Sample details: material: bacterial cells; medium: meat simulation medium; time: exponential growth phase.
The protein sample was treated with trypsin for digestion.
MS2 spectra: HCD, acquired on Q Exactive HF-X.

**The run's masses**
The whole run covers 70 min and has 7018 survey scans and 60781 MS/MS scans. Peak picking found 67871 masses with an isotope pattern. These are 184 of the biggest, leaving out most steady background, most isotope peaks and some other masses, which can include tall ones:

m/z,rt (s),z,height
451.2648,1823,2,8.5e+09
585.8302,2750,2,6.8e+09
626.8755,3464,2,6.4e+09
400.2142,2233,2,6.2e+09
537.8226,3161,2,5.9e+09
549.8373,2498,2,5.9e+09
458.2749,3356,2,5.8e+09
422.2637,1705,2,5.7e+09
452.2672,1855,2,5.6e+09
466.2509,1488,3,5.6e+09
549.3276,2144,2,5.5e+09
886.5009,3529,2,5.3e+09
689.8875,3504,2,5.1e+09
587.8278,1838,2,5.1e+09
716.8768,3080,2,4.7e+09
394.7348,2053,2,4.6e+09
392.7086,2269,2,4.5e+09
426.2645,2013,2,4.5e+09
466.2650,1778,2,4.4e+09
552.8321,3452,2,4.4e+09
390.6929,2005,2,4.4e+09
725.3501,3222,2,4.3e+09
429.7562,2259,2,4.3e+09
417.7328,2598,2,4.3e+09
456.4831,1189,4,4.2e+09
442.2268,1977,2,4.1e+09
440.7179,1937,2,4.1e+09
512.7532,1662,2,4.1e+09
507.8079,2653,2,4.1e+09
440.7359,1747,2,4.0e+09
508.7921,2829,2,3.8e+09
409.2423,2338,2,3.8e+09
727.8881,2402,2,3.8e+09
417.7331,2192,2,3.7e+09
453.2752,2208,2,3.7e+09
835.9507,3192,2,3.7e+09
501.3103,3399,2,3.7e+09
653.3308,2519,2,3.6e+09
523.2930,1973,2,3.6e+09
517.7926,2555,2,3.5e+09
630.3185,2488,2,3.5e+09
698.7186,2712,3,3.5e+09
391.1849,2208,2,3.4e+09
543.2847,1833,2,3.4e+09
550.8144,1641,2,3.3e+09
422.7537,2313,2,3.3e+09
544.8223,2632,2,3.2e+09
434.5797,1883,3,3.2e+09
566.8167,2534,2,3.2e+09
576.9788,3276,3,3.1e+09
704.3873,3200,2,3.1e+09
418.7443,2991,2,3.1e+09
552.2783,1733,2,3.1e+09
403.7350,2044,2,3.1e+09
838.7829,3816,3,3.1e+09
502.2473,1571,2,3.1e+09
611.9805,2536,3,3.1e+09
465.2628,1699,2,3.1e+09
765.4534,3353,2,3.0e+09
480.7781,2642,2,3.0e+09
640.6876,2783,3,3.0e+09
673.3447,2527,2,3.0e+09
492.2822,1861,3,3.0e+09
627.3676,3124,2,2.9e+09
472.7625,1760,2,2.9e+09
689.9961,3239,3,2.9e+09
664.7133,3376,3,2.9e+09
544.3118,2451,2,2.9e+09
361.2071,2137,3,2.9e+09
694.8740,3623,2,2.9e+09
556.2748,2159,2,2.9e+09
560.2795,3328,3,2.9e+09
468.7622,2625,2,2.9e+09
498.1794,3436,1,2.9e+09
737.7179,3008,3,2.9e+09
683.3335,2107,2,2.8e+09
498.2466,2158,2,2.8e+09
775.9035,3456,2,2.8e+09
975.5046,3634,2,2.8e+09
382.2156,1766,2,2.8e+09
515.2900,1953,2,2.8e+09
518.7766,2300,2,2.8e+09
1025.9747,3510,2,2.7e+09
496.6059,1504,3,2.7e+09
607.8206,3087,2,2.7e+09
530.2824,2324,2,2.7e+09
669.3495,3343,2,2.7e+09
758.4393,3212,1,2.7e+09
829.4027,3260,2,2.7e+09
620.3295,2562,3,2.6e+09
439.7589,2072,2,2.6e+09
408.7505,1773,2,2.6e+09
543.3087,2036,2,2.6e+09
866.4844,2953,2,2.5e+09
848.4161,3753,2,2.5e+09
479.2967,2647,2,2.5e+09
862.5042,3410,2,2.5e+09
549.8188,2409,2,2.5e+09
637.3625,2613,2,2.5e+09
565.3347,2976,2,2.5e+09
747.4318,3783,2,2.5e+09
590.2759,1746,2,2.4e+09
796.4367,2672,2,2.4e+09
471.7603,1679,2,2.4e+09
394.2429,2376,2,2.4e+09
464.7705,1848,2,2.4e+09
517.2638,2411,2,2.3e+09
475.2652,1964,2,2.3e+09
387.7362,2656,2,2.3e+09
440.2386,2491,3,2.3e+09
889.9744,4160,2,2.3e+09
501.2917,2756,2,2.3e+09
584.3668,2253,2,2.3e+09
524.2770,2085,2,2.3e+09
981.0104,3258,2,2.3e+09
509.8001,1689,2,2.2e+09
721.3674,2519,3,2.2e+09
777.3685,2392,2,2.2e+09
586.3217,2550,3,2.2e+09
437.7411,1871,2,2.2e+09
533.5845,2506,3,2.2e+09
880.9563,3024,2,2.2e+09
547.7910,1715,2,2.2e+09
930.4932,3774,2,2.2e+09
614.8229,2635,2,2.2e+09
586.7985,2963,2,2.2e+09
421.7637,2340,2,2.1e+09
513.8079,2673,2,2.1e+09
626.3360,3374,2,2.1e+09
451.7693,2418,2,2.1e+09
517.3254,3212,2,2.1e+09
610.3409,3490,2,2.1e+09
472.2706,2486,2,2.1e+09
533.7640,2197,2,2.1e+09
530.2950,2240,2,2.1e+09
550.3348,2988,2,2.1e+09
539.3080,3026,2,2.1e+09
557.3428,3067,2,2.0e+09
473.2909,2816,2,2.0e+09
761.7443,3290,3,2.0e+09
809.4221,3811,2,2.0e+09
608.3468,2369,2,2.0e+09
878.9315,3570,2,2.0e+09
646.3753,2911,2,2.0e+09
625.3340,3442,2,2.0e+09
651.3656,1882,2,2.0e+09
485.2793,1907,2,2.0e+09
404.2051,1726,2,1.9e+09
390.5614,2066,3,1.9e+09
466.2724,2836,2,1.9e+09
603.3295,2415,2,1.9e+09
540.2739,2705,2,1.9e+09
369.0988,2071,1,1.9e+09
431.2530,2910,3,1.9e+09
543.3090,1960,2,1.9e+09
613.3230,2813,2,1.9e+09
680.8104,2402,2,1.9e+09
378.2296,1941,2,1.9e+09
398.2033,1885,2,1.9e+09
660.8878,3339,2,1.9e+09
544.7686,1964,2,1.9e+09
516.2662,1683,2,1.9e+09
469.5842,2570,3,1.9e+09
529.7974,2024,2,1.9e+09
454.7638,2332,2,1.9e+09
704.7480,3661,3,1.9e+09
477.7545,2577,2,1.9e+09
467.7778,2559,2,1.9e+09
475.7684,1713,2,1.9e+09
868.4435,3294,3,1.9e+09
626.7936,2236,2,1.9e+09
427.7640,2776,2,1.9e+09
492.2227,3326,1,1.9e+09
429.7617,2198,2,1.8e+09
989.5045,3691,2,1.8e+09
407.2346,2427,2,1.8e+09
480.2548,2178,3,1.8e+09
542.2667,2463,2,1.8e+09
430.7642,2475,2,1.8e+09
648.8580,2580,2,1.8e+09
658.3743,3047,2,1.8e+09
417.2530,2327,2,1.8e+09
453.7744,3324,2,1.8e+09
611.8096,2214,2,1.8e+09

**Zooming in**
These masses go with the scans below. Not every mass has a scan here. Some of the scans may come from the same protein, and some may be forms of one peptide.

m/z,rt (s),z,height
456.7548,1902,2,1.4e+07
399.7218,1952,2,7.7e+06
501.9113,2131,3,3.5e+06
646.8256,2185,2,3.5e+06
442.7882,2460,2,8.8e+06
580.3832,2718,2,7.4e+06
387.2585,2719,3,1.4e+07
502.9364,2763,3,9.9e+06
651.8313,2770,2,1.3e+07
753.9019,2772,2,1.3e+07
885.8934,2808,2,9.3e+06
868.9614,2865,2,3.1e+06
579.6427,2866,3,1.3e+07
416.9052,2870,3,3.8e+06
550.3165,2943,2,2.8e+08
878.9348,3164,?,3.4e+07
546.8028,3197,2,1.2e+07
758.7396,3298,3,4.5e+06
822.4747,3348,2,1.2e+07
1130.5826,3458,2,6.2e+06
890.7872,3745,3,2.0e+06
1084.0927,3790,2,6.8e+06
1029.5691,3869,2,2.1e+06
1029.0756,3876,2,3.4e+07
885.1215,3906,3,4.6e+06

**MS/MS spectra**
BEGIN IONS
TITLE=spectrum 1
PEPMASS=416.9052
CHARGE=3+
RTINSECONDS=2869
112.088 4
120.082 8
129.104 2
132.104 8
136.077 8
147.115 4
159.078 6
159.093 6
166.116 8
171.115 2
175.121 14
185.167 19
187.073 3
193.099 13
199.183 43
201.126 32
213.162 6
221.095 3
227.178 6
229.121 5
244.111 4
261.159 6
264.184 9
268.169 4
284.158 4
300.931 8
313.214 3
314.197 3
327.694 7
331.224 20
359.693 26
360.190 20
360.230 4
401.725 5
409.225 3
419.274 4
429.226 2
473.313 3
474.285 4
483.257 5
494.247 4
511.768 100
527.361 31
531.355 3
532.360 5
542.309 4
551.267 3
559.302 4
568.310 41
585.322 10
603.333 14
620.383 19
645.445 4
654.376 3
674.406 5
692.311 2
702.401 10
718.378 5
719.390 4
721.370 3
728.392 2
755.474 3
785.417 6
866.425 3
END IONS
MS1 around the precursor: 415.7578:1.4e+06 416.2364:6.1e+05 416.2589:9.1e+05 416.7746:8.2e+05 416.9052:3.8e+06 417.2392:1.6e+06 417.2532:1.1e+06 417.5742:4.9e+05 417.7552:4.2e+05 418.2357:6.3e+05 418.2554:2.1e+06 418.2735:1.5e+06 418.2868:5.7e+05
Fragment annotation: 112.088 (Imm-R-NH3), 136.077 (Imm-Y), 159.093 (Imm-W), 166.116 (y2++), 171.115 (internal IG), 175.121 (y1), 193.099 (internal GY-CO), 199.183 (a2), 201.126 (internal LD-CO), 221.095 (internal GY), 227.178 (b2), 229.121 (internal LD), 244.111 (internal GW), 313.214 (y2-H2O), 314.197 (y2-NH3), 331.224 (y2), 401.725 (y6++), 429.226 (y3-NH3), 483.257 (y7++), 511.768 (y8++), 542.309 (y4-NH3), 559.302 (y9-H2O++), 568.310 (y9++), 728.392 (y5-NH3), 785.417 (y6-NH3)
Peptide matches:
- IIGYGWLDRR | confident, 99%
Protein: Alpha/beta hydrolase (KII88_02225, A0AB35FYF6)
Likely interfering peptide: VIFIVGGK, charge 2, m/z 416.77; its peaks: 147.115 (y1), 213.162 (b2), 261.159 (y3), 360.230 (b3), 473.313 (y5), 620.383 (y6)

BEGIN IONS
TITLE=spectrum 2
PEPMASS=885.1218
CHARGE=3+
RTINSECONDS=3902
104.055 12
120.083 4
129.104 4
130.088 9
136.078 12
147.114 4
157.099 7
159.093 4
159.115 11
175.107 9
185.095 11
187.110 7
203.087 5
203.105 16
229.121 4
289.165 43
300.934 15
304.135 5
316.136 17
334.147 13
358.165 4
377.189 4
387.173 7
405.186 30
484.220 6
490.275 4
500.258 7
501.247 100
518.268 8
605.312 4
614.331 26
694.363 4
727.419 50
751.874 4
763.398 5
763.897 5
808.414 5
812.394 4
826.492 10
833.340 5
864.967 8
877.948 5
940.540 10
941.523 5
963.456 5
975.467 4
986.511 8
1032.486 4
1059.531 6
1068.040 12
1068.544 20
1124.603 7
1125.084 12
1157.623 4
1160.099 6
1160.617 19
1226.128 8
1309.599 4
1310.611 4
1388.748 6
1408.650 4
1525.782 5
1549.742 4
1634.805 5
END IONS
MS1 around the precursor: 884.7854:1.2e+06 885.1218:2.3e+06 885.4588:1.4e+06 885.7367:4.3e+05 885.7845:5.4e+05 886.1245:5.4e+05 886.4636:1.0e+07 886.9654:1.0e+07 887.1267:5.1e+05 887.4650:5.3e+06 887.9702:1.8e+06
Fragment annotation: 104.055 (Imm-M), 120.083 (Imm-F), 136.078 (Imm-Y), 175.107 (a2), 185.095 (b2-H2O), 203.087 (internal MA), 203.105 (b2), 229.121 (internal DL), 289.165 (y2), 304.135 (internal TMA), 316.136 (b3-H2O), 334.147 (b3), 377.189 (a4), 387.173 (b4-H2O), 405.186 (b4), 484.220 (y4-NH3), 490.275 (a5), 500.258 (b5-H2O), 501.247 (y4), 518.268 (b5), 614.331 (y5), 727.419 (y6), 763.398 (y13++), 763.897 (y13++ iso1), 826.492 (y7), 940.540 (y8), 963.456 (b17++), 986.511 (y17++), 1059.531 (y18-NH3++), 1068.040 (y18++), 1068.544 (y18++ iso1), 1125.084 (b20++), 1160.099 (y20++), 1160.617 (y10), 1388.748 (y12), 1525.782 (y13), 1549.742 (b14)
Peptide matches:
- TTMAIYGELFHDLGYNVLIPDNR selected as M+1 | confident, 99%
Protein: Alpha/beta hydrolase (KII88_02225, A0AB35FYF6)

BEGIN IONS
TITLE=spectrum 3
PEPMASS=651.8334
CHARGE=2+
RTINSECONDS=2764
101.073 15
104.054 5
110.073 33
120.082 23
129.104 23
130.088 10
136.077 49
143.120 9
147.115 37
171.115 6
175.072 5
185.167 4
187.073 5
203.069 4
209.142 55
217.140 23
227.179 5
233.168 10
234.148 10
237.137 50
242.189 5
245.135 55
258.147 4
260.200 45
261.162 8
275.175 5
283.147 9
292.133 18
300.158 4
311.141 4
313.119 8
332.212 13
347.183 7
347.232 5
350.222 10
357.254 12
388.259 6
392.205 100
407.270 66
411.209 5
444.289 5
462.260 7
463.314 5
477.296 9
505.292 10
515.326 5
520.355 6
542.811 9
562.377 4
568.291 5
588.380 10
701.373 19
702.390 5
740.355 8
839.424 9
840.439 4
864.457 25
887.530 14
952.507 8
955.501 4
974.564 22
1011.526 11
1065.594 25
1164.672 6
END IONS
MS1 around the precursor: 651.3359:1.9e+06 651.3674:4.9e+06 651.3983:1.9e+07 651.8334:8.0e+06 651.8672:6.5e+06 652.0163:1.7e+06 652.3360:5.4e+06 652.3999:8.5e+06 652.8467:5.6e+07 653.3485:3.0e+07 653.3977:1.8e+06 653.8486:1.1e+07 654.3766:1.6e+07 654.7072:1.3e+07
Fragment annotation: 101.073 (a2), 120.082 (Imm-F), 129.104 (y1-H2O), 130.088 (y1-NH3), 136.077 (Imm-Y), 147.115 (y1), 242.189 (y2-H2O), 260.200 (y2), 292.133 (b3), 357.254 (y3), 444.289 (y4), 515.326 (y5), 864.457 (y8), 1011.526 (y9)
Peptide matches:
- AGYFYGEASPLK | confident, 99%
Protein: Alpha/beta hydrolase (KII88_02225, A0AB35FYF6)
Likely interfering peptide: HVLIVYDDLSK, charge 2, m/z 651.37; its peaks: 234.148 (y2), 237.137 (b2), 347.232 (y3), 350.222 (b3), 462.260 (y4), 562.377 (b5), 740.355 (y6), 839.424 (y7), 952.507 (y8), 955.501 (b8), 1065.594 (y9), 1164.672 (y10)

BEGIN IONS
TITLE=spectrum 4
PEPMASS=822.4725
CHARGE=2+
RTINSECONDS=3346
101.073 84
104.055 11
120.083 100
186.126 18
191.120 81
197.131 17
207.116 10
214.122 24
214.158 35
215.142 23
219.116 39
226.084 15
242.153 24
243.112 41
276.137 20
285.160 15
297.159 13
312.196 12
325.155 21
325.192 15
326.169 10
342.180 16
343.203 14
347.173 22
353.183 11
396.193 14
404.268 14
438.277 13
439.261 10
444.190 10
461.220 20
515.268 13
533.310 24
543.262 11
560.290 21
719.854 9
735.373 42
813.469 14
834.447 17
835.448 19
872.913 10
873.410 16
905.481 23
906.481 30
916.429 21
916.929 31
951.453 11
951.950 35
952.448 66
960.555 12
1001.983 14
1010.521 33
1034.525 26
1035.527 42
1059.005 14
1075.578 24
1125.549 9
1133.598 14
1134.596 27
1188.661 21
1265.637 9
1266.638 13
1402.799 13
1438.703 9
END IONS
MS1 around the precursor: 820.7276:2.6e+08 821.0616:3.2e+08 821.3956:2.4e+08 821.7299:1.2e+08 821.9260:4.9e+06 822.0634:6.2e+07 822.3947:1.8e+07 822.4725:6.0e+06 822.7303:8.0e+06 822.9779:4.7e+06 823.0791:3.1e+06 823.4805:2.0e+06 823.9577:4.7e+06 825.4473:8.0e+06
Fragment annotation: 101.073 (a1), 214.158 (a2), 242.153 (b2), 325.192 (b3-H2O), 343.203 (b3), 438.277 (b4-H2O), 439.261 (b4-NH3), 813.469 (parent-H2O++), 960.555 (y10), 1075.578 (y11), 1188.661 (y12), 1402.799 (y14)
Peptide matches:
- QITIIDGSALTLAAEK | probable, 90%
Protein: ADP-dependent (S)-NAD(P)H-hydrate dehydratase (nnrD, A0AB35G0Z7)

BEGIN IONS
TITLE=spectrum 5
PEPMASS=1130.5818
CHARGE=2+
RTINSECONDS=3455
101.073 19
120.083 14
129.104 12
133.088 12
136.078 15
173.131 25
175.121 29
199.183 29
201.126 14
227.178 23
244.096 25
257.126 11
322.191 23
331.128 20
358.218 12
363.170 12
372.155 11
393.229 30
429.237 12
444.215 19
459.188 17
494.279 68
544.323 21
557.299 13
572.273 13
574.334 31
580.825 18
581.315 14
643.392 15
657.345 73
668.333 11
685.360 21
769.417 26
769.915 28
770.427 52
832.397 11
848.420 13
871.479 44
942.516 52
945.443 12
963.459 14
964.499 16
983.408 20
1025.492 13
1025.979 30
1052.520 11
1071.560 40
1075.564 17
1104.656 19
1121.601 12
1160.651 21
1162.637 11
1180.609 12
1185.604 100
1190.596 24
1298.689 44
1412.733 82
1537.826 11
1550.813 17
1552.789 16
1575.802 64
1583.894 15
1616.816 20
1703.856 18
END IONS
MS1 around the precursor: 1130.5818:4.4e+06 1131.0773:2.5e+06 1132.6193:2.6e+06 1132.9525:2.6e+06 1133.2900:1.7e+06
Fragment annotation: 101.073 (Imm-Q), 120.083 (Imm-F), 136.078 (Imm-Y), 173.131 (internal LS-CO), 175.121 (y1), 199.183 (a2), 201.126 (internal LS), 227.178 (b2), 244.096 (internal NE), 257.126 (internal QQ), 322.191 (y2), 393.229 (y3), 494.279 (y4), 657.345 (y5), 770.427 (y6), 871.479 (y7), 942.516 (y8), 945.443 (b8-NH3), 1071.560 (y9), 1075.564 (b9), 1185.604 (y10), 1298.689 (y11)
Peptide matches:
- LLSNQQYDLNEATLYTAFR | confident, 99%
Protein: a variant or close relative of PadR family transcriptional regulator (KII88_04090, A0AB35FYT4)

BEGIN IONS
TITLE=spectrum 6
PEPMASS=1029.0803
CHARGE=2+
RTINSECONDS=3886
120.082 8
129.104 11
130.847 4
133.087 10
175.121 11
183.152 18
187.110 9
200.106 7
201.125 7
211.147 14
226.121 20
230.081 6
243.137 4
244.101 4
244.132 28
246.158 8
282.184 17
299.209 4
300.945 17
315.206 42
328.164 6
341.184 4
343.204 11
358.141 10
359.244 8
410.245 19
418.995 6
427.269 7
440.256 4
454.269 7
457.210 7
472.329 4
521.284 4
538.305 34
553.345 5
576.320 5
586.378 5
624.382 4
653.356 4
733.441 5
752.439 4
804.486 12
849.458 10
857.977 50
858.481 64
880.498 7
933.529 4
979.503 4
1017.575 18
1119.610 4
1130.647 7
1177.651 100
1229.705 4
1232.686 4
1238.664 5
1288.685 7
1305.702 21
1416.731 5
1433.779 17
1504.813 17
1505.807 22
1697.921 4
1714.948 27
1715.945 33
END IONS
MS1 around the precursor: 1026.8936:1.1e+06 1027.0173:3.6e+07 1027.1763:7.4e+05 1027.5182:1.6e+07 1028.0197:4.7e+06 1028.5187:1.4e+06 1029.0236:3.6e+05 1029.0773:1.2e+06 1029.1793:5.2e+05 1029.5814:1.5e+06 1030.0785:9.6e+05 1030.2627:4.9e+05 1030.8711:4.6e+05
Fragment annotation: 120.082 (Imm-F), 175.121 (y1), 183.152 (internal PI-CO), 187.110 (b2), 200.106 (internal AQ), 211.147 (internal PI), 226.121 (b3-H2O), 244.132 (b3), 246.158 (y2), 282.184 (internal PIA), 315.206 (a4), 328.164 (internal AQQ), 341.184 (internal SGVP), 343.204 (b4), 359.244 (y3), 410.245 (internal PIAQ), 440.256 (b5), 472.329 (y4), 538.305 (internal PIAQQ), 553.345 (b6), 586.378 (y5), 624.382 (b7), 653.356 (y11++), 733.441 (y6), 752.439 (b8), 804.486 (y7), 849.458 (y15-NH3++), 857.977 (y15++), 858.481 (y15++ iso1), 880.498 (b9), 933.529 (y8), 1177.651 (y10), 1288.685 (y11-NH3), 1305.702 (y11), 1416.731 (y12-NH3), 1433.779 (y12), 1504.813 (y13), 1505.807 (y13 iso1), 1697.921 (y15-NH3), 1714.948 (y15), 1715.945 (y15 iso1)
Peptide matches:
- VSGVPIAQQPFEAFNLLAR | confident, 99%
Protein: ADP-dependent (S)-NAD(P)H-hydrate dehydratase (nnrD, A0AB35G0Z7)

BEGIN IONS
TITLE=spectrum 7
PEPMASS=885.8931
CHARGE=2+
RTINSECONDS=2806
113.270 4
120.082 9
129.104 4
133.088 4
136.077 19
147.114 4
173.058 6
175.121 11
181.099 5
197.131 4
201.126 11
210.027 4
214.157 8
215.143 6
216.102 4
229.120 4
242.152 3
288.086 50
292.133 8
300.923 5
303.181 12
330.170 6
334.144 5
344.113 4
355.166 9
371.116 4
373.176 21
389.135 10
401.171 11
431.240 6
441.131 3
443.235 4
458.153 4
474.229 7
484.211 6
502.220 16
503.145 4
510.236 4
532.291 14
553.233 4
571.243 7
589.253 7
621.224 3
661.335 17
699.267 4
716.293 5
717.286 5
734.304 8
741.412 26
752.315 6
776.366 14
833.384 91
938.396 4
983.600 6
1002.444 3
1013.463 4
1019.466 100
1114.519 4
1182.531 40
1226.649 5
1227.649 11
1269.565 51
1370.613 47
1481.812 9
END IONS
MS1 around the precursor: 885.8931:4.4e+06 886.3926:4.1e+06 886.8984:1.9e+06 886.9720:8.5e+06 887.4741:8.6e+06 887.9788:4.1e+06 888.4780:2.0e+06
Fragment annotation: 136.077 (Imm-Y), 173.058 (b2), 175.121 (y1), 197.131 (internal IT-H2O), 201.126 (internal DI-CO), 215.143 (internal IT), 229.120 (internal DI), 288.086 (b3), 303.181 (y3), 330.170 (internal DIT), 373.176 (a4), 401.171 (b4), 431.240 (y4), 474.229 (a5), 484.211 (b5-H2O), 502.220 (b5), 510.236 (y9++), 532.291 (y5), 571.243 (b6-H2O), 589.253 (b6), 661.335 (y6), 734.304 (b7-H2O), 752.315 (b7), 776.366 (y7), 833.384 (y8), 938.396 (b8), 1002.444 (y9-NH3), 1019.466 (y9), 1182.531 (y10), 1269.565 (y11), 1370.613 (y12)
Peptide matches:
- GDDITSYWGDETQGAR | confident, 99%
Protein: PadR family transcriptional regulator (KII88_04090, A0AB35FYT4)

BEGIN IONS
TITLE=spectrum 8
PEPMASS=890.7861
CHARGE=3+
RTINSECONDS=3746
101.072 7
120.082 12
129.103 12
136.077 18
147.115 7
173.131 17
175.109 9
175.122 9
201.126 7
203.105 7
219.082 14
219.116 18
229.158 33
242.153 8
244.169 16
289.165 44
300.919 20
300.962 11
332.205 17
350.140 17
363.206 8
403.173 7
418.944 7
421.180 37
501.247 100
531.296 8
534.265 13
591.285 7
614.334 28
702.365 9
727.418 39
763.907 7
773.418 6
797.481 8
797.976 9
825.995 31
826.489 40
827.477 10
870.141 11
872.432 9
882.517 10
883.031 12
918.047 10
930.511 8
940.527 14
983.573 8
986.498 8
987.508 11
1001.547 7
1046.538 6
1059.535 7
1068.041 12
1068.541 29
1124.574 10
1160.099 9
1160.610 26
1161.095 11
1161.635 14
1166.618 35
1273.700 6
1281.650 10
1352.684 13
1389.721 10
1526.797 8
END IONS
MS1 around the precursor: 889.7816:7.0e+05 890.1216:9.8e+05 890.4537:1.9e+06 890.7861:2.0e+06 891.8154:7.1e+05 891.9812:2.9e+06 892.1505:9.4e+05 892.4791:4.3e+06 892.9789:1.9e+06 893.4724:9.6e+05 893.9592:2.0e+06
Fragment annotation: 120.082 (Imm-F), 136.077 (Imm-Y), 175.109 (a2), 175.122 (y1), 203.105 (b2), 219.082 (internal M[+15.9949]A), 289.165 (y2), 350.140 (b3), 403.173 (b4-H2O), 421.180 (b4), 501.247 (y4), 534.265 (b5), 614.334 (y5), 727.418 (y6), 826.489 (y7), 940.527 (y8), 986.498 (y17++), 1059.535 (y18-NH3++), 1068.041 (y18++), 1068.541 (y18++ iso1), 1124.574 (y19++), 1160.099 (y20++), 1160.610 (y10), 1273.700 (y11)
Peptide matches:
- TTM[+15.9949]AIYGELFHDLGYNVLIPDNR selected as M+2 | confident, 99%
Protein: Alpha/beta hydrolase (KII88_02225, A0AB35FYF6)

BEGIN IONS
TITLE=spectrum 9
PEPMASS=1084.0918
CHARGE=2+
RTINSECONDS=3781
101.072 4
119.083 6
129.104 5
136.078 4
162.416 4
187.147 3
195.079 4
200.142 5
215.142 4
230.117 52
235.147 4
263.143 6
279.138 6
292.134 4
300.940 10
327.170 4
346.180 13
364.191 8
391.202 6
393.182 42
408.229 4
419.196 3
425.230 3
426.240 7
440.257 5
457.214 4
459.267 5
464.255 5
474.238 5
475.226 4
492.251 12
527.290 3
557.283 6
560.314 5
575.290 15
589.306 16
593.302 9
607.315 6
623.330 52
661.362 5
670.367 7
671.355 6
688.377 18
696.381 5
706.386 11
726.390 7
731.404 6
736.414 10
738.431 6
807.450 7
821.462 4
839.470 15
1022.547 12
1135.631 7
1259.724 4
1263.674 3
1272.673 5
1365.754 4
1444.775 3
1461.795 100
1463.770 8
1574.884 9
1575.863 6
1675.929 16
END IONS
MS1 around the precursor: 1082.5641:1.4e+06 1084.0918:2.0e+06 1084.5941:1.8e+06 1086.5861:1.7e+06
Fragment annotation: 101.072 (Imm-Q), 129.104 (y1-H2O), 136.078 (Imm-Y), 187.147 (internal TL-CO), 215.142 (internal TL), 230.117 (b2), 235.147 (internal YV-CO), 263.143 (internal YV), 292.134 (internal QY), 327.170 (internal PTQ), 346.180 (internal PTF), 364.191 (internal YVT), 391.202 (internal QYV), 393.182 (b3), 425.230 (y3), 440.257 (internal LPTQ), 459.267 (internal LPTF), 464.255 (a4), 474.238 (b4-H2O), 475.226 (b4-NH3), 492.251 (b4), 527.290 (internal PTQIS), 575.290 (b5-H2O), 593.302 (b5), 623.330 (y5), 688.377 (b6-H2O), 706.386 (b6), 731.404 (y13++), 736.414 (y6), 807.450 (y7), 1022.547 (y9), 1135.631 (y10), 1444.775 (y13-NH3), 1461.795 (y13), 1574.884 (y14), 1675.929 (y15)
Peptide matches:
- TQYVTLPTQISQALPTFMK | confident, 99%
Protein: ADP-dependent (S)-NAD(P)H-hydrate dehydratase (nnrD, A0AB35G0Z7)

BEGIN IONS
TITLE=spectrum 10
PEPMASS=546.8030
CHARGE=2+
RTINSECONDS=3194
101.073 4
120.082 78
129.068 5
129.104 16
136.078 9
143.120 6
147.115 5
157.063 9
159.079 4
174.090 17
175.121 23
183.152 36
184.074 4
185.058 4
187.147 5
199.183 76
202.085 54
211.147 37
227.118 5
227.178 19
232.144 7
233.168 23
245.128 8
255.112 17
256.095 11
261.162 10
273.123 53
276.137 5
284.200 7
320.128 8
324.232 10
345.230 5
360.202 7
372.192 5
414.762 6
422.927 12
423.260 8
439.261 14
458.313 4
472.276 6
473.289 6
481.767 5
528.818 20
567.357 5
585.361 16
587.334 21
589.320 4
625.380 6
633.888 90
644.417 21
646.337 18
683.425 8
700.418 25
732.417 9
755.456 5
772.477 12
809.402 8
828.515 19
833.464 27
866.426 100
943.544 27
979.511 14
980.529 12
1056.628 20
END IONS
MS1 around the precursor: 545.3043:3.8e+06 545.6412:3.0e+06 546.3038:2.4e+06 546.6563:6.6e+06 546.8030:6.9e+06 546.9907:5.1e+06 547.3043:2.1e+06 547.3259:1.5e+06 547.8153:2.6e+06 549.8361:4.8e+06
Fragment annotation: 136.078 (Imm-Y), 175.121 (y1), 199.183 (a2), 227.178 (b2), 273.123 (y2-NH3), 284.200 (b3), 589.320 (y4), 646.337 (y5), 809.402 (y6), 866.426 (y7), 979.511 (y8)
Peptide matches:
- IIGYGWLDR | confident, 99%
Protein: Alpha/beta hydrolase (KII88_02225, A0AB35FYF6)
Likely interfering peptide: DGFQVSLIGR, charge 2, m/z 546.30; its peaks: 232.144 (y2), 320.128 (b3), 345.230 (y3), 458.313 (y4), 644.417 (y6), 772.477 (y7)

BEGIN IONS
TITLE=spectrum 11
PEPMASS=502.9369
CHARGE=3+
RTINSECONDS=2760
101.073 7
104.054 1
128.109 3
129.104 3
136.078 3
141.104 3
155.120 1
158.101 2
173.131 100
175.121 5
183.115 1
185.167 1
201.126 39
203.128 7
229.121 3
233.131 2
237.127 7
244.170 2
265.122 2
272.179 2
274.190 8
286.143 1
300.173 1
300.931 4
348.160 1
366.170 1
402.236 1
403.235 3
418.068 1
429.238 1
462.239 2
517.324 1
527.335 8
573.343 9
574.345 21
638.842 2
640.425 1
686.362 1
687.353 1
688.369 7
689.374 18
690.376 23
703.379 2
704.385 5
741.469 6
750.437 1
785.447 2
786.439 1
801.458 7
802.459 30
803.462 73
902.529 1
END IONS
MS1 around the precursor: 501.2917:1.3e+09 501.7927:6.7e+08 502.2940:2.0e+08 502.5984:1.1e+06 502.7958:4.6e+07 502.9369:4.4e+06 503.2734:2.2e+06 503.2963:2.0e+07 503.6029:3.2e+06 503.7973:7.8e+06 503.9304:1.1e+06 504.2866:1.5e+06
Fragment annotation: 104.054 (Imm-M), 129.104 (y1-H2O), 136.078 (Imm-Y), 244.170 (y2), 429.238 (y4), 638.842 (y11++), 688.369 (y12++), 750.437 (y7)
Peptide matches:
- MVYSLYHALNAPK | probable, 90%
Protein: Alpha/beta hydrolase (KII88_02225, A0AB35FYF6)

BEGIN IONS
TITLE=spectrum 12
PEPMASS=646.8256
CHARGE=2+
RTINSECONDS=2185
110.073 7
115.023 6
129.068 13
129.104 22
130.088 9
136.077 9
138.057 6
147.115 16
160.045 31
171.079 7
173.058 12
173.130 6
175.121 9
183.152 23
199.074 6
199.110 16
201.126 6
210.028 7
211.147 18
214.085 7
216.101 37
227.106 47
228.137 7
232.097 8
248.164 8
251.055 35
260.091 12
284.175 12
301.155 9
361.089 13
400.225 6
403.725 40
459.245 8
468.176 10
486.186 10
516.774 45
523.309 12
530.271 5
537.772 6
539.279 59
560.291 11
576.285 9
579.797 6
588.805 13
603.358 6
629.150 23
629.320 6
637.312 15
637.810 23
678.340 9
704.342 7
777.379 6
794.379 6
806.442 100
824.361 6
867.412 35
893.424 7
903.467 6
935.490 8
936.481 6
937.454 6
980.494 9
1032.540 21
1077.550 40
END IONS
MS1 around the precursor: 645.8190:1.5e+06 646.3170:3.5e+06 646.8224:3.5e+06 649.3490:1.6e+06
Fragment annotation: 110.073 (Imm-H), 129.104 (y1-H2O), 130.088 (y1-NH3), 136.077 (Imm-Y), 147.115 (y1), 199.074 (b2-NH3), 216.101 (b2), 284.175 (y2), 530.271 (y8-H2O++), 539.279 (y8++), 576.285 (y4), 704.342 (y5), 794.379 (internal PLYQYE), 867.412 (y6), 980.494 (y7), 1077.550 (y8)
Peptide matches:
- TNPLYQYEHK | confident, 99%
Protein: Alpha/beta hydrolase (KII88_02225, A0AB35FYF6)

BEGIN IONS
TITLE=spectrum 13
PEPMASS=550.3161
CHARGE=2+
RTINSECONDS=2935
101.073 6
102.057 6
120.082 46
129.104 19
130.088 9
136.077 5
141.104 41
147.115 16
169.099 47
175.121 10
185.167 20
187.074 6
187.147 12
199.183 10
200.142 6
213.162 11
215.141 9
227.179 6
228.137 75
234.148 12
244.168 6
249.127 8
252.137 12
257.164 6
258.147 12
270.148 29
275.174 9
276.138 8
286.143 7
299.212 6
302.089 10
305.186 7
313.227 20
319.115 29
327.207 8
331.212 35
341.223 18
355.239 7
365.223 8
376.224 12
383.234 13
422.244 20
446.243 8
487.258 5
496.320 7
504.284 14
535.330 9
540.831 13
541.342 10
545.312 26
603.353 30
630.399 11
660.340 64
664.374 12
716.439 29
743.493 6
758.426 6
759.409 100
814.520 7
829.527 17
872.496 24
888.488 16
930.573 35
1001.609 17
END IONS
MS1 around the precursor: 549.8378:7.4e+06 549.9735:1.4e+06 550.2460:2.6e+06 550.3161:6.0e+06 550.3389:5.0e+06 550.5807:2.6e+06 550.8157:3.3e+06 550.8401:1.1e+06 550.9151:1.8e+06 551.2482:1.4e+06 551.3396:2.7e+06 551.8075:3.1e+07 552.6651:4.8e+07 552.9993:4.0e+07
Fragment annotation: nothing assigned
Peptide matches: unknown

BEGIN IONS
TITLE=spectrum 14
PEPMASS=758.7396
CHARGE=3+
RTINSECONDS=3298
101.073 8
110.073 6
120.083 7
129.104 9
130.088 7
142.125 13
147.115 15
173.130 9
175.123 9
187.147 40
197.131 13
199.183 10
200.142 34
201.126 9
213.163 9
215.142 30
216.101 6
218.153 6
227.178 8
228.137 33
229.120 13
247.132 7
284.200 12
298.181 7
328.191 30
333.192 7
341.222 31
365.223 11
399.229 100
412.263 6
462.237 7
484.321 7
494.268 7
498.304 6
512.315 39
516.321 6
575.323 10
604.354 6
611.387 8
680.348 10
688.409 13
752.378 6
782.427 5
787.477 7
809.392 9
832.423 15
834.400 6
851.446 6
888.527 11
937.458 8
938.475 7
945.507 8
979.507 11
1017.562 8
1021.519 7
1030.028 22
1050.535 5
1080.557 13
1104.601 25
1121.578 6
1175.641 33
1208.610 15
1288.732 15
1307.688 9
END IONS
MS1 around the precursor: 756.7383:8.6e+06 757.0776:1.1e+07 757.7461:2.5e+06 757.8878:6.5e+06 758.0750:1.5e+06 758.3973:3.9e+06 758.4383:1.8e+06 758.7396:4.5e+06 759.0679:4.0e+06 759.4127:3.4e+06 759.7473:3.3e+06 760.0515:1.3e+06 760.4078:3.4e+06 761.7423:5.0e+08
Fragment annotation: 101.073 (Imm-Q), 110.073 (Imm-H), 120.083 (Imm-F), 129.104 (y1-H2O), 130.088 (y1-NH3), 147.115 (y1), 187.147 (a2), 197.131 (b2-H2O), 200.142 (y2-H2O), 201.126 (y2-NH3), 215.142 (b2), 218.153 (y2), 298.181 (b3-H2O), 365.223 (y3), 494.268 (y4), 680.348 (y5), 809.392 (y6), 937.458 (y7), 979.507 (y17++), 1021.519 (y18-NH3++), 1030.028 (y18++), 1050.535 (y8), 1080.557 (y19++), 1121.578 (y9), 1208.610 (y10), 1307.688 (y11)
Peptide matches:
- ITTSGQQHLVSALQEWEFAK selected as M+1 | confident, 99%
Protein: PadR family transcriptional regulator (KII88_04090, A0AB35FYT4)

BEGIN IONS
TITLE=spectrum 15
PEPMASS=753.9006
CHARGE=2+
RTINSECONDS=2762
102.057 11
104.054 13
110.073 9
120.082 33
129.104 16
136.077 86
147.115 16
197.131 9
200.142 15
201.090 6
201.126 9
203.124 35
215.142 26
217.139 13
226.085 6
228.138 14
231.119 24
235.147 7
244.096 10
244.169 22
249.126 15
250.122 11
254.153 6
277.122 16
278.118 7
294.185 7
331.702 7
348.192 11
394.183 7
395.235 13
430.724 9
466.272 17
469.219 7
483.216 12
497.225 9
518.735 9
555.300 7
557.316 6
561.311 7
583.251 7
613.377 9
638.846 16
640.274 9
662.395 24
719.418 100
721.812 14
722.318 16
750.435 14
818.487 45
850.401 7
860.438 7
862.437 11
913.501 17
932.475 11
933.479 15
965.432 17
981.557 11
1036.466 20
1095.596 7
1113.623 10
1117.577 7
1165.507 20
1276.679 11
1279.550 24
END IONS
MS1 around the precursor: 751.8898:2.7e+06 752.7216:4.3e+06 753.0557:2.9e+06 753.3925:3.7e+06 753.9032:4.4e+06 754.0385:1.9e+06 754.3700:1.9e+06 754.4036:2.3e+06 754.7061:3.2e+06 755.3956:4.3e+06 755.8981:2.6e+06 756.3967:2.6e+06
The same neutral mass as scan 11, in a different charge state and at about the same time. Shared peaks include scan 11's y2, y7 and y11++.
Fragment annotation: 104.054 (Imm-M), 110.073 (Imm-H), 129.104 (y1-H2O), 136.077 (Imm-Y), 147.115 (y1), 203.124 (a2), 231.119 (b2), 244.169 (y2), 394.183 (b3), 557.316 (y10++), 613.377 (y6), 638.846 (y11++), 750.435 (y7), 913.501 (y8), 1095.596 (y10-H2O), 1113.623 (y10), 1276.679 (y11)
Peptide matches:
- MVYSLYHALNAPK | confident, 99%
Protein: Alpha/beta hydrolase (KII88_02225, A0AB35FYF6)
Likely interfering peptide: MIDHPQQDAENYVGPVATFK, charge 3, m/z 754.04; its peaks: 294.185 (y2), 395.235 (y3), 466.272 (y4), 497.225 (b4), 662.395 (y6), 719.418 (y7), 818.487 (y8), 850.401 (b7), 965.432 (b8), 981.557 (y9), 1036.466 (b9), 1165.507 (b10), 1279.550 (b11)

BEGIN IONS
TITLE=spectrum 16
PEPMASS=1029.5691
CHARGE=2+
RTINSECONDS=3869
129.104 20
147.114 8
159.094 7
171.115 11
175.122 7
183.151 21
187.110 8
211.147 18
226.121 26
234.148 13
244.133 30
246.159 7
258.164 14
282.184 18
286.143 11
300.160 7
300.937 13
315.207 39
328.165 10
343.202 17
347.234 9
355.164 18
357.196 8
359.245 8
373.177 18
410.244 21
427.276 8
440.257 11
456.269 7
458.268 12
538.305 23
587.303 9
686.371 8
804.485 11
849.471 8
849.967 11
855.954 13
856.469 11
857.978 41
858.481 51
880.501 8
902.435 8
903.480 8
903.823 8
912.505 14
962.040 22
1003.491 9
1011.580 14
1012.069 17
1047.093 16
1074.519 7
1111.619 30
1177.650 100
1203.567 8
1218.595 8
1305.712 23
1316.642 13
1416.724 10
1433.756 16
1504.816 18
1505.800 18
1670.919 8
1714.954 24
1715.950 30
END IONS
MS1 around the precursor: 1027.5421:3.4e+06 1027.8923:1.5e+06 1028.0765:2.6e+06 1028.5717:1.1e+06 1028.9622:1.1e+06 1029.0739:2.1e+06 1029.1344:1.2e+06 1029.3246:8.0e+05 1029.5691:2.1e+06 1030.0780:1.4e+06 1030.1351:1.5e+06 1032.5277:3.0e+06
Fragment annotation: 175.122 (y1), 187.110 (b2), 226.121 (b3-H2O), 244.133 (b3), 246.159 (y2), 282.184 (internal PIA), 315.207 (a4), 328.165 (internal AQQ), 343.202 (b4), 359.245 (y3), 410.244 (internal PIAQ), 440.257 (b5), 538.305 (internal PIAQQ), 804.485 (y7), 849.471 (y15-NH3++), 849.967 (y15-NH3++ iso1), 857.978 (y15++), 858.481 (y15++ iso1), 880.501 (b9), 1177.650 (y10), 1305.712 (y11), 1504.816 (y13), 1714.954 (y15), 1715.950 (y15 iso1)
Peptide matches:
- VSGVPIAQQPFEAFNLLAR selected as M+1 | probable, 90%
Protein: ADP-dependent (S)-NAD(P)H-hydrate dehydratase (nnrD, A0AB35G0Z7)

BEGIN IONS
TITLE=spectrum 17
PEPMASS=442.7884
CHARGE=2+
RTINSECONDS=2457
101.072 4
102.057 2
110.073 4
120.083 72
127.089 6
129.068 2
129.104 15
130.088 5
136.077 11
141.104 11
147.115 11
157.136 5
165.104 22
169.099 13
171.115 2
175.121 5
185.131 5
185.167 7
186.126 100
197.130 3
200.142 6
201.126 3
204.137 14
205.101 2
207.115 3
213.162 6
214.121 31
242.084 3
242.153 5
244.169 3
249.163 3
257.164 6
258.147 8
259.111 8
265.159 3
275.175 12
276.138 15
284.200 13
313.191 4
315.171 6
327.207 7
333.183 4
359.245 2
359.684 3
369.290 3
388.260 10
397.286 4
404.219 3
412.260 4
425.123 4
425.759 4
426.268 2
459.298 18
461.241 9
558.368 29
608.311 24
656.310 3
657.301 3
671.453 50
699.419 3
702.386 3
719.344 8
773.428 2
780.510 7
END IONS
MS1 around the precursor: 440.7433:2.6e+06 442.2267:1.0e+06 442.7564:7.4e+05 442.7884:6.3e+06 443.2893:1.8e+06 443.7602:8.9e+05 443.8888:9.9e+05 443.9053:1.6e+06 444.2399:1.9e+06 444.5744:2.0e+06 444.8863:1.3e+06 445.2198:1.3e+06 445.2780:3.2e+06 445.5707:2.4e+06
Fragment annotation: 101.072 (Imm-Q), 129.104 (y1-H2O), 130.088 (y1-NH3), 147.115 (y1), 157.136 (internal AL-CO), 171.115 (internal VA), 185.131 (internal AL), 185.167 (internal VI-CO), 186.126 (a2), 213.162 (internal VI), 214.121 (b2), 242.153 (internal LQ), 257.164 (y2-H2O), 258.147 (y2-NH3), 275.175 (y2), 284.200 (internal IVA), 313.191 (internal ALQ), 327.207 (b3), 388.260 (y3), 397.286 (internal IVAL), 412.260 (internal VALQ), 459.298 (y4), 558.368 (y5), 671.453 (y6)
Peptide matches:
- NVIVALQK | probable, 95%
Protein: Alpha/beta hydrolase (KII88_04805, A0AB35FYZ3)

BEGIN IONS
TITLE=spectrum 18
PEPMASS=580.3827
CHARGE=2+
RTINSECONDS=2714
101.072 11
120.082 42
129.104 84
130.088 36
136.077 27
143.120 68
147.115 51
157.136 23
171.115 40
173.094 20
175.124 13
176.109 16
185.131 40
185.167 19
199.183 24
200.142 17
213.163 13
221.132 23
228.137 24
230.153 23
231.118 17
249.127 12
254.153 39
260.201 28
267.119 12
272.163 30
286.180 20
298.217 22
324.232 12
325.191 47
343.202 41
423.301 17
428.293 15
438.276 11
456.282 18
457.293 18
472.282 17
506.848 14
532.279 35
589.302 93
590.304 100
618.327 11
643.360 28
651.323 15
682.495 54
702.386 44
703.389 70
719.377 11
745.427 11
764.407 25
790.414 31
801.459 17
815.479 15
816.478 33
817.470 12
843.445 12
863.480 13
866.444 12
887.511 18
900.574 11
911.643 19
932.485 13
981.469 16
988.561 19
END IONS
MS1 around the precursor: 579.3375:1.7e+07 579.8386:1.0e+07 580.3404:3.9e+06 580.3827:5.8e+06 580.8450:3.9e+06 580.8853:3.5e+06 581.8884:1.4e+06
Fragment annotation: 120.082 (Imm-F), 129.104 (y1-H2O), 130.088 (y1-NH3), 147.115 (y1), 221.132 (a2), 231.118 (b2-H2O), 249.127 (b2), 260.201 (y2), 506.848 (y9++), 682.495 (y6), 900.574 (b8), 911.643 (y8)
Peptide matches:
- FTTKPIIVLK | confident, 99%
Protein: ADP-dependent (S)-NAD(P)H-hydrate dehydratase (nnrD, A0AB35G0Z7)
Likely interfering peptide: GITALIGPSGSGK, charge 2, m/z 579.34; its peaks: 171.115 (b2), 272.163 (b3), 343.202 (b4), 532.279 (y6), 589.302 (y7), 702.386 (y8), 815.479 (y9)

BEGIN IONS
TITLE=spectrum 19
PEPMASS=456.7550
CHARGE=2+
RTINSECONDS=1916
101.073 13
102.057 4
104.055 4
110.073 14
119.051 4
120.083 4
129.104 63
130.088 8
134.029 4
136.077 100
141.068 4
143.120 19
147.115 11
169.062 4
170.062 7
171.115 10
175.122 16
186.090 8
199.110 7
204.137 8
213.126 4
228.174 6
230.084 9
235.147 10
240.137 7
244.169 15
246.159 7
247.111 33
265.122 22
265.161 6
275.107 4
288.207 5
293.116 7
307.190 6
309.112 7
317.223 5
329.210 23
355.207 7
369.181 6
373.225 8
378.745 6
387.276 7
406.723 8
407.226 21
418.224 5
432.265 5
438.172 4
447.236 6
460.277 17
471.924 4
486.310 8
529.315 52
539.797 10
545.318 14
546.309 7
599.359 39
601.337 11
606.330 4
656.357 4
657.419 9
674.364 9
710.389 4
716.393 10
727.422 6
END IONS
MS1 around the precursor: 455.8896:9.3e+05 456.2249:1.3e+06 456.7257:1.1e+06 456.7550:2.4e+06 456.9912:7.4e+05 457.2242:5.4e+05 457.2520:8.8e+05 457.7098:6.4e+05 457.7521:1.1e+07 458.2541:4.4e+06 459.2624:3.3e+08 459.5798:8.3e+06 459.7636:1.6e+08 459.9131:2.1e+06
Fragment annotation: 101.073 (Imm-Q), 169.062 (b2-NH3), 175.122 (y1), 186.090 (b2), 288.207 (y2), 355.207 (y6-H2O++), 387.276 (y3), 599.359 (y5), 710.389 (y6-NH3), 727.422 (y6)
Peptide matches:
- ANQPDVLR | probable, 90%
Protein: Alpha/beta hydrolase (KII88_02225, A0AB35FYF6)

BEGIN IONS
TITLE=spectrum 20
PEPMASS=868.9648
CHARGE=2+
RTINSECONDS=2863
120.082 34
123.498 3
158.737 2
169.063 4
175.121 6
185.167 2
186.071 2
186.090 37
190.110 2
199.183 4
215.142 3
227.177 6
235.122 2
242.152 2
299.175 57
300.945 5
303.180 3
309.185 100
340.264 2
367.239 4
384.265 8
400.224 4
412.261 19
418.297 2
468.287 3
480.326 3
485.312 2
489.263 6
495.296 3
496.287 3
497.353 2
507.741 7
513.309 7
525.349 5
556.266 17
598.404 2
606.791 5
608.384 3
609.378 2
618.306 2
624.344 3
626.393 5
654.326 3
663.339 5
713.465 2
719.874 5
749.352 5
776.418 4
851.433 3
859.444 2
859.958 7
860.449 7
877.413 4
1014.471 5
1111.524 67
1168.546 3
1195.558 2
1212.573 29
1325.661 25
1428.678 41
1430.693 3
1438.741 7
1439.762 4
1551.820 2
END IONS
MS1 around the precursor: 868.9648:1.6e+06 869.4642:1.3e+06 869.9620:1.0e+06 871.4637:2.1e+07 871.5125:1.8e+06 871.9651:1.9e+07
Fragment annotation: 169.063 (b2-NH3), 175.121 (y1), 186.090 (b2), 199.183 (internal LI-CO), 215.142 (internal LT), 227.177 (internal LI), 235.122 (internal PH), 242.152 (internal QL), 299.175 (b3), 303.180 (y2), 340.264 (internal LIL), 384.265 (a4), 412.261 (b4), 489.263 (y3), 497.353 (a5), 507.741 (y7++), 525.349 (b5), 556.266 (y8++), 598.404 (a6), 606.791 (y9++), 608.384 (b6-H2O), 618.306 (y4), 626.393 (b6), 654.326 (y10-H2O++), 663.339 (y10++), 719.874 (y11++), 749.352 (y5), 776.418 (y12++), 859.958 (parent-H2O++), 860.449 (parent-NH3++), 877.413 (y6), 1014.471 (y7), 1111.524 (y8), 1195.558 (y9-NH3), 1212.573 (y9), 1325.661 (y10), 1438.741 (y11), 1551.820 (y12)
Peptide matches:
- GQLILTPHQMEWQR | probable, 90%
Protein: ADP-dependent (S)-NAD(P)H-hydrate dehydratase (nnrD, A0AB35G0Z7)

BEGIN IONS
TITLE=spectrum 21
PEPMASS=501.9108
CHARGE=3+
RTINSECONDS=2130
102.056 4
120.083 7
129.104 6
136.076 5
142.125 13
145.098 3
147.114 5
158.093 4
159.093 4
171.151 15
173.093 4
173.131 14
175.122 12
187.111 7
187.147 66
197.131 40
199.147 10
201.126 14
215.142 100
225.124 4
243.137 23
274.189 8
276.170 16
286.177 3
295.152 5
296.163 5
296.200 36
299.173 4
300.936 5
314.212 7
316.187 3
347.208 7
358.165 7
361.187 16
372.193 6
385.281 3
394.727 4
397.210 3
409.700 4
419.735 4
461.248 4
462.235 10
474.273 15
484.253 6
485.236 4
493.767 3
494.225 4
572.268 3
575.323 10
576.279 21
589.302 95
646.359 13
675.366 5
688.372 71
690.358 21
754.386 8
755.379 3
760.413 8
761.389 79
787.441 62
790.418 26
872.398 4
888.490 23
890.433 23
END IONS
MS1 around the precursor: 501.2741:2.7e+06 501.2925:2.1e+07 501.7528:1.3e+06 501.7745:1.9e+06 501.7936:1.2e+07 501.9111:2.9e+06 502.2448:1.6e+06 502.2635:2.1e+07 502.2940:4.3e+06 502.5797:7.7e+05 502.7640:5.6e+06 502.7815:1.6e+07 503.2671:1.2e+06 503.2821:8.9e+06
Fragment annotation: 129.104 (y1-H2O), 136.076 (Imm-Y), 147.114 (y1), 159.093 (Imm-W), 316.187 (y5++)
Peptide matches:
- NTNYHQDGQWLK | possible, 60%
Protein: Alpha/beta hydrolase (KII88_04805, A0AB35FYZ3), if the peptide is right

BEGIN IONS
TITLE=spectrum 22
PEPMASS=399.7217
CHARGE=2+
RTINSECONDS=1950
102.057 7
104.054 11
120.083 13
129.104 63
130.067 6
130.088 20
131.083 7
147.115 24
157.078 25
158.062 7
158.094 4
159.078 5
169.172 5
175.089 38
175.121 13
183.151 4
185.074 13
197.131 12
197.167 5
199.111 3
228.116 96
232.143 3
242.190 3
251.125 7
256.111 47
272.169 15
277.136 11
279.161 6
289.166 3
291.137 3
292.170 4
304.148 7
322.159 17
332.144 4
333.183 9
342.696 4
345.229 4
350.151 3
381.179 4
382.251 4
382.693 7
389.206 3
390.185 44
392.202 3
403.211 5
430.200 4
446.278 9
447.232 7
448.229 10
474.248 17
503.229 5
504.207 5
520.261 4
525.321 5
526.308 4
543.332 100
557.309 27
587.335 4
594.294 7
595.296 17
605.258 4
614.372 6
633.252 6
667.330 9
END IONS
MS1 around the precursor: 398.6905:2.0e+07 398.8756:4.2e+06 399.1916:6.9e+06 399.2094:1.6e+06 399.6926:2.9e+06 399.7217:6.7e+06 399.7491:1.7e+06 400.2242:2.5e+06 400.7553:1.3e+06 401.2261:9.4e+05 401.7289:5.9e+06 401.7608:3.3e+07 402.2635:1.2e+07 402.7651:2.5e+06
Fragment annotation: nothing assigned
Peptide matches: unassigned

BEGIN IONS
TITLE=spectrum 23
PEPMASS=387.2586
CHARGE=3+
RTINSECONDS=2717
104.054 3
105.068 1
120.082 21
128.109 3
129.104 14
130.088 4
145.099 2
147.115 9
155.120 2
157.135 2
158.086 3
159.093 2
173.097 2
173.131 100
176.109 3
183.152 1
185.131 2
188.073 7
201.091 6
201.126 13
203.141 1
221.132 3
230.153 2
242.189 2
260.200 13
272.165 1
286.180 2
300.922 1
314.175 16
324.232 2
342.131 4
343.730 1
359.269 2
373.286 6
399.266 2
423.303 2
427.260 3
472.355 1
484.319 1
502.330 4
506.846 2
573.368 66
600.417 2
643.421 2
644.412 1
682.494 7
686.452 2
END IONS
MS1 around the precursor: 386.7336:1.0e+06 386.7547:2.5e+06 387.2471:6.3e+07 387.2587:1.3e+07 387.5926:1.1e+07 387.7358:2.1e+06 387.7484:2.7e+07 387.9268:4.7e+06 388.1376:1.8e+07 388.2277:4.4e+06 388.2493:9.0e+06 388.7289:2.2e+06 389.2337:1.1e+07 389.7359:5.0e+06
The same neutral mass as scan 18, at another charge and at about the same time. Shared peaks include that scan's y1, y2, y6 and y9++.
Fragment annotation: 120.082 (Imm-F), 129.104 (y1-H2O), 130.088 (y1-NH3), 147.115 (y1), 221.132 (a2), 242.189 (y2-H2O), 260.200 (y2), 359.269 (y3), 472.355 (y4), 506.846 (y9++), 682.494 (y6)
Peptide matches:
- FTTKPIIVLK | confident, 99%
Protein: ADP-dependent (S)-NAD(P)H-hydrate dehydratase (nnrD, A0AB35G0Z7)

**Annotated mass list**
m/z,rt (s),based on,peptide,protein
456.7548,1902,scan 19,ANQPDVLR,Alpha/beta hydrolase (A0AB35FYF6)
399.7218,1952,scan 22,unassigned,-
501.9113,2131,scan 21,NTNYHQDGQWLK (uncertain),"Alpha/beta hydrolase (A0AB35FYZ3), if the peptide is right"
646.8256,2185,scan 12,TNPLYQYEHK,Alpha/beta hydrolase (A0AB35FYF6)
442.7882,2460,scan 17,NVIVALQK,Alpha/beta hydrolase (A0AB35FYZ3)
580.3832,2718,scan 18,FTTKPIIVLK,nnrD
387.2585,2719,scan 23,FTTKPIIVLK,nnrD
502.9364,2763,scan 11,MVYSLYHALNAPK,Alpha/beta hydrolase (A0AB35FYF6)
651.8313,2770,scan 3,AGYFYGEASPLK,Alpha/beta hydrolase (A0AB35FYF6)
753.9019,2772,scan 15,MVYSLYHALNAPK,Alpha/beta hydrolase (A0AB35FYF6)
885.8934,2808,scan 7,GDDITSYWGDETQGAR,PadR family transcriptional regulator (A0AB35FYT4)
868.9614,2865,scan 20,GQLILTPHQMEWQR,nnrD
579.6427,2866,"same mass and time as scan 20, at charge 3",GQLILTPHQMEWQR,nnrD
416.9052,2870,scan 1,IIGYGWLDRR,Alpha/beta hydrolase (A0AB35FYF6)
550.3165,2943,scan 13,unassigned,-
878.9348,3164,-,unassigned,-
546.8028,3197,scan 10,IIGYGWLDR,Alpha/beta hydrolase (A0AB35FYF6)
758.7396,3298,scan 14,ITTSGQQHLVSALQEWEFAK selected as M+1,PadR family transcriptional regulator (A0AB35FYT4)
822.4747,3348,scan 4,QITIIDGSALTLAAEK,nnrD
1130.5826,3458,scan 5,LLSNQQYDLNEATLYTAFR,a variant or close relative of PadR family transcriptional regulator (A0AB35FYT4)
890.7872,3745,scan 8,TTM[+15.9949]AIYGELFHDLGYNVLIPDNR selected as M+2,Alpha/beta hydrolase (A0AB35FYF6)
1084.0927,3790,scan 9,TQYVTLPTQISQALPTFMK,nnrD
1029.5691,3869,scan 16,VSGVPIAQQPFEAFNLLAR selected as M+1,nnrD
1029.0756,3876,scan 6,VSGVPIAQQPFEAFNLLAR,nnrD
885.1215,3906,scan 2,TTMAIYGELFHDLGYNVLIPDNR selected as M+1,Alpha/beta hydrolase (A0AB35FYF6)

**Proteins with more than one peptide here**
- Scans 1, 2, 3, 8, 10, 11, 12, 15 and 19: 7 peptides of Alpha/beta hydrolase (KII88_02225, A0AB35FYF6). These scans cover residues 37-44, 47-56, 101-123, 132-141, 228-239 and 263-275 of its 309 residues.
- Scans 4, 6, 9, 16, 18, 20 and 23: 5 peptides of ADP-dependent (S)-NAD(P)H-hydrate dehydratase (nnrD, A0AB35G0Z7). These scans cover residues 118-133, 140-172, 175-184 and 252-270 of its 274 residues.
- Scans 5, 7 and 14: 3 peptides of PadR family transcriptional regulator (KII88_04090, A0AB35FYT4) or of its close relatives.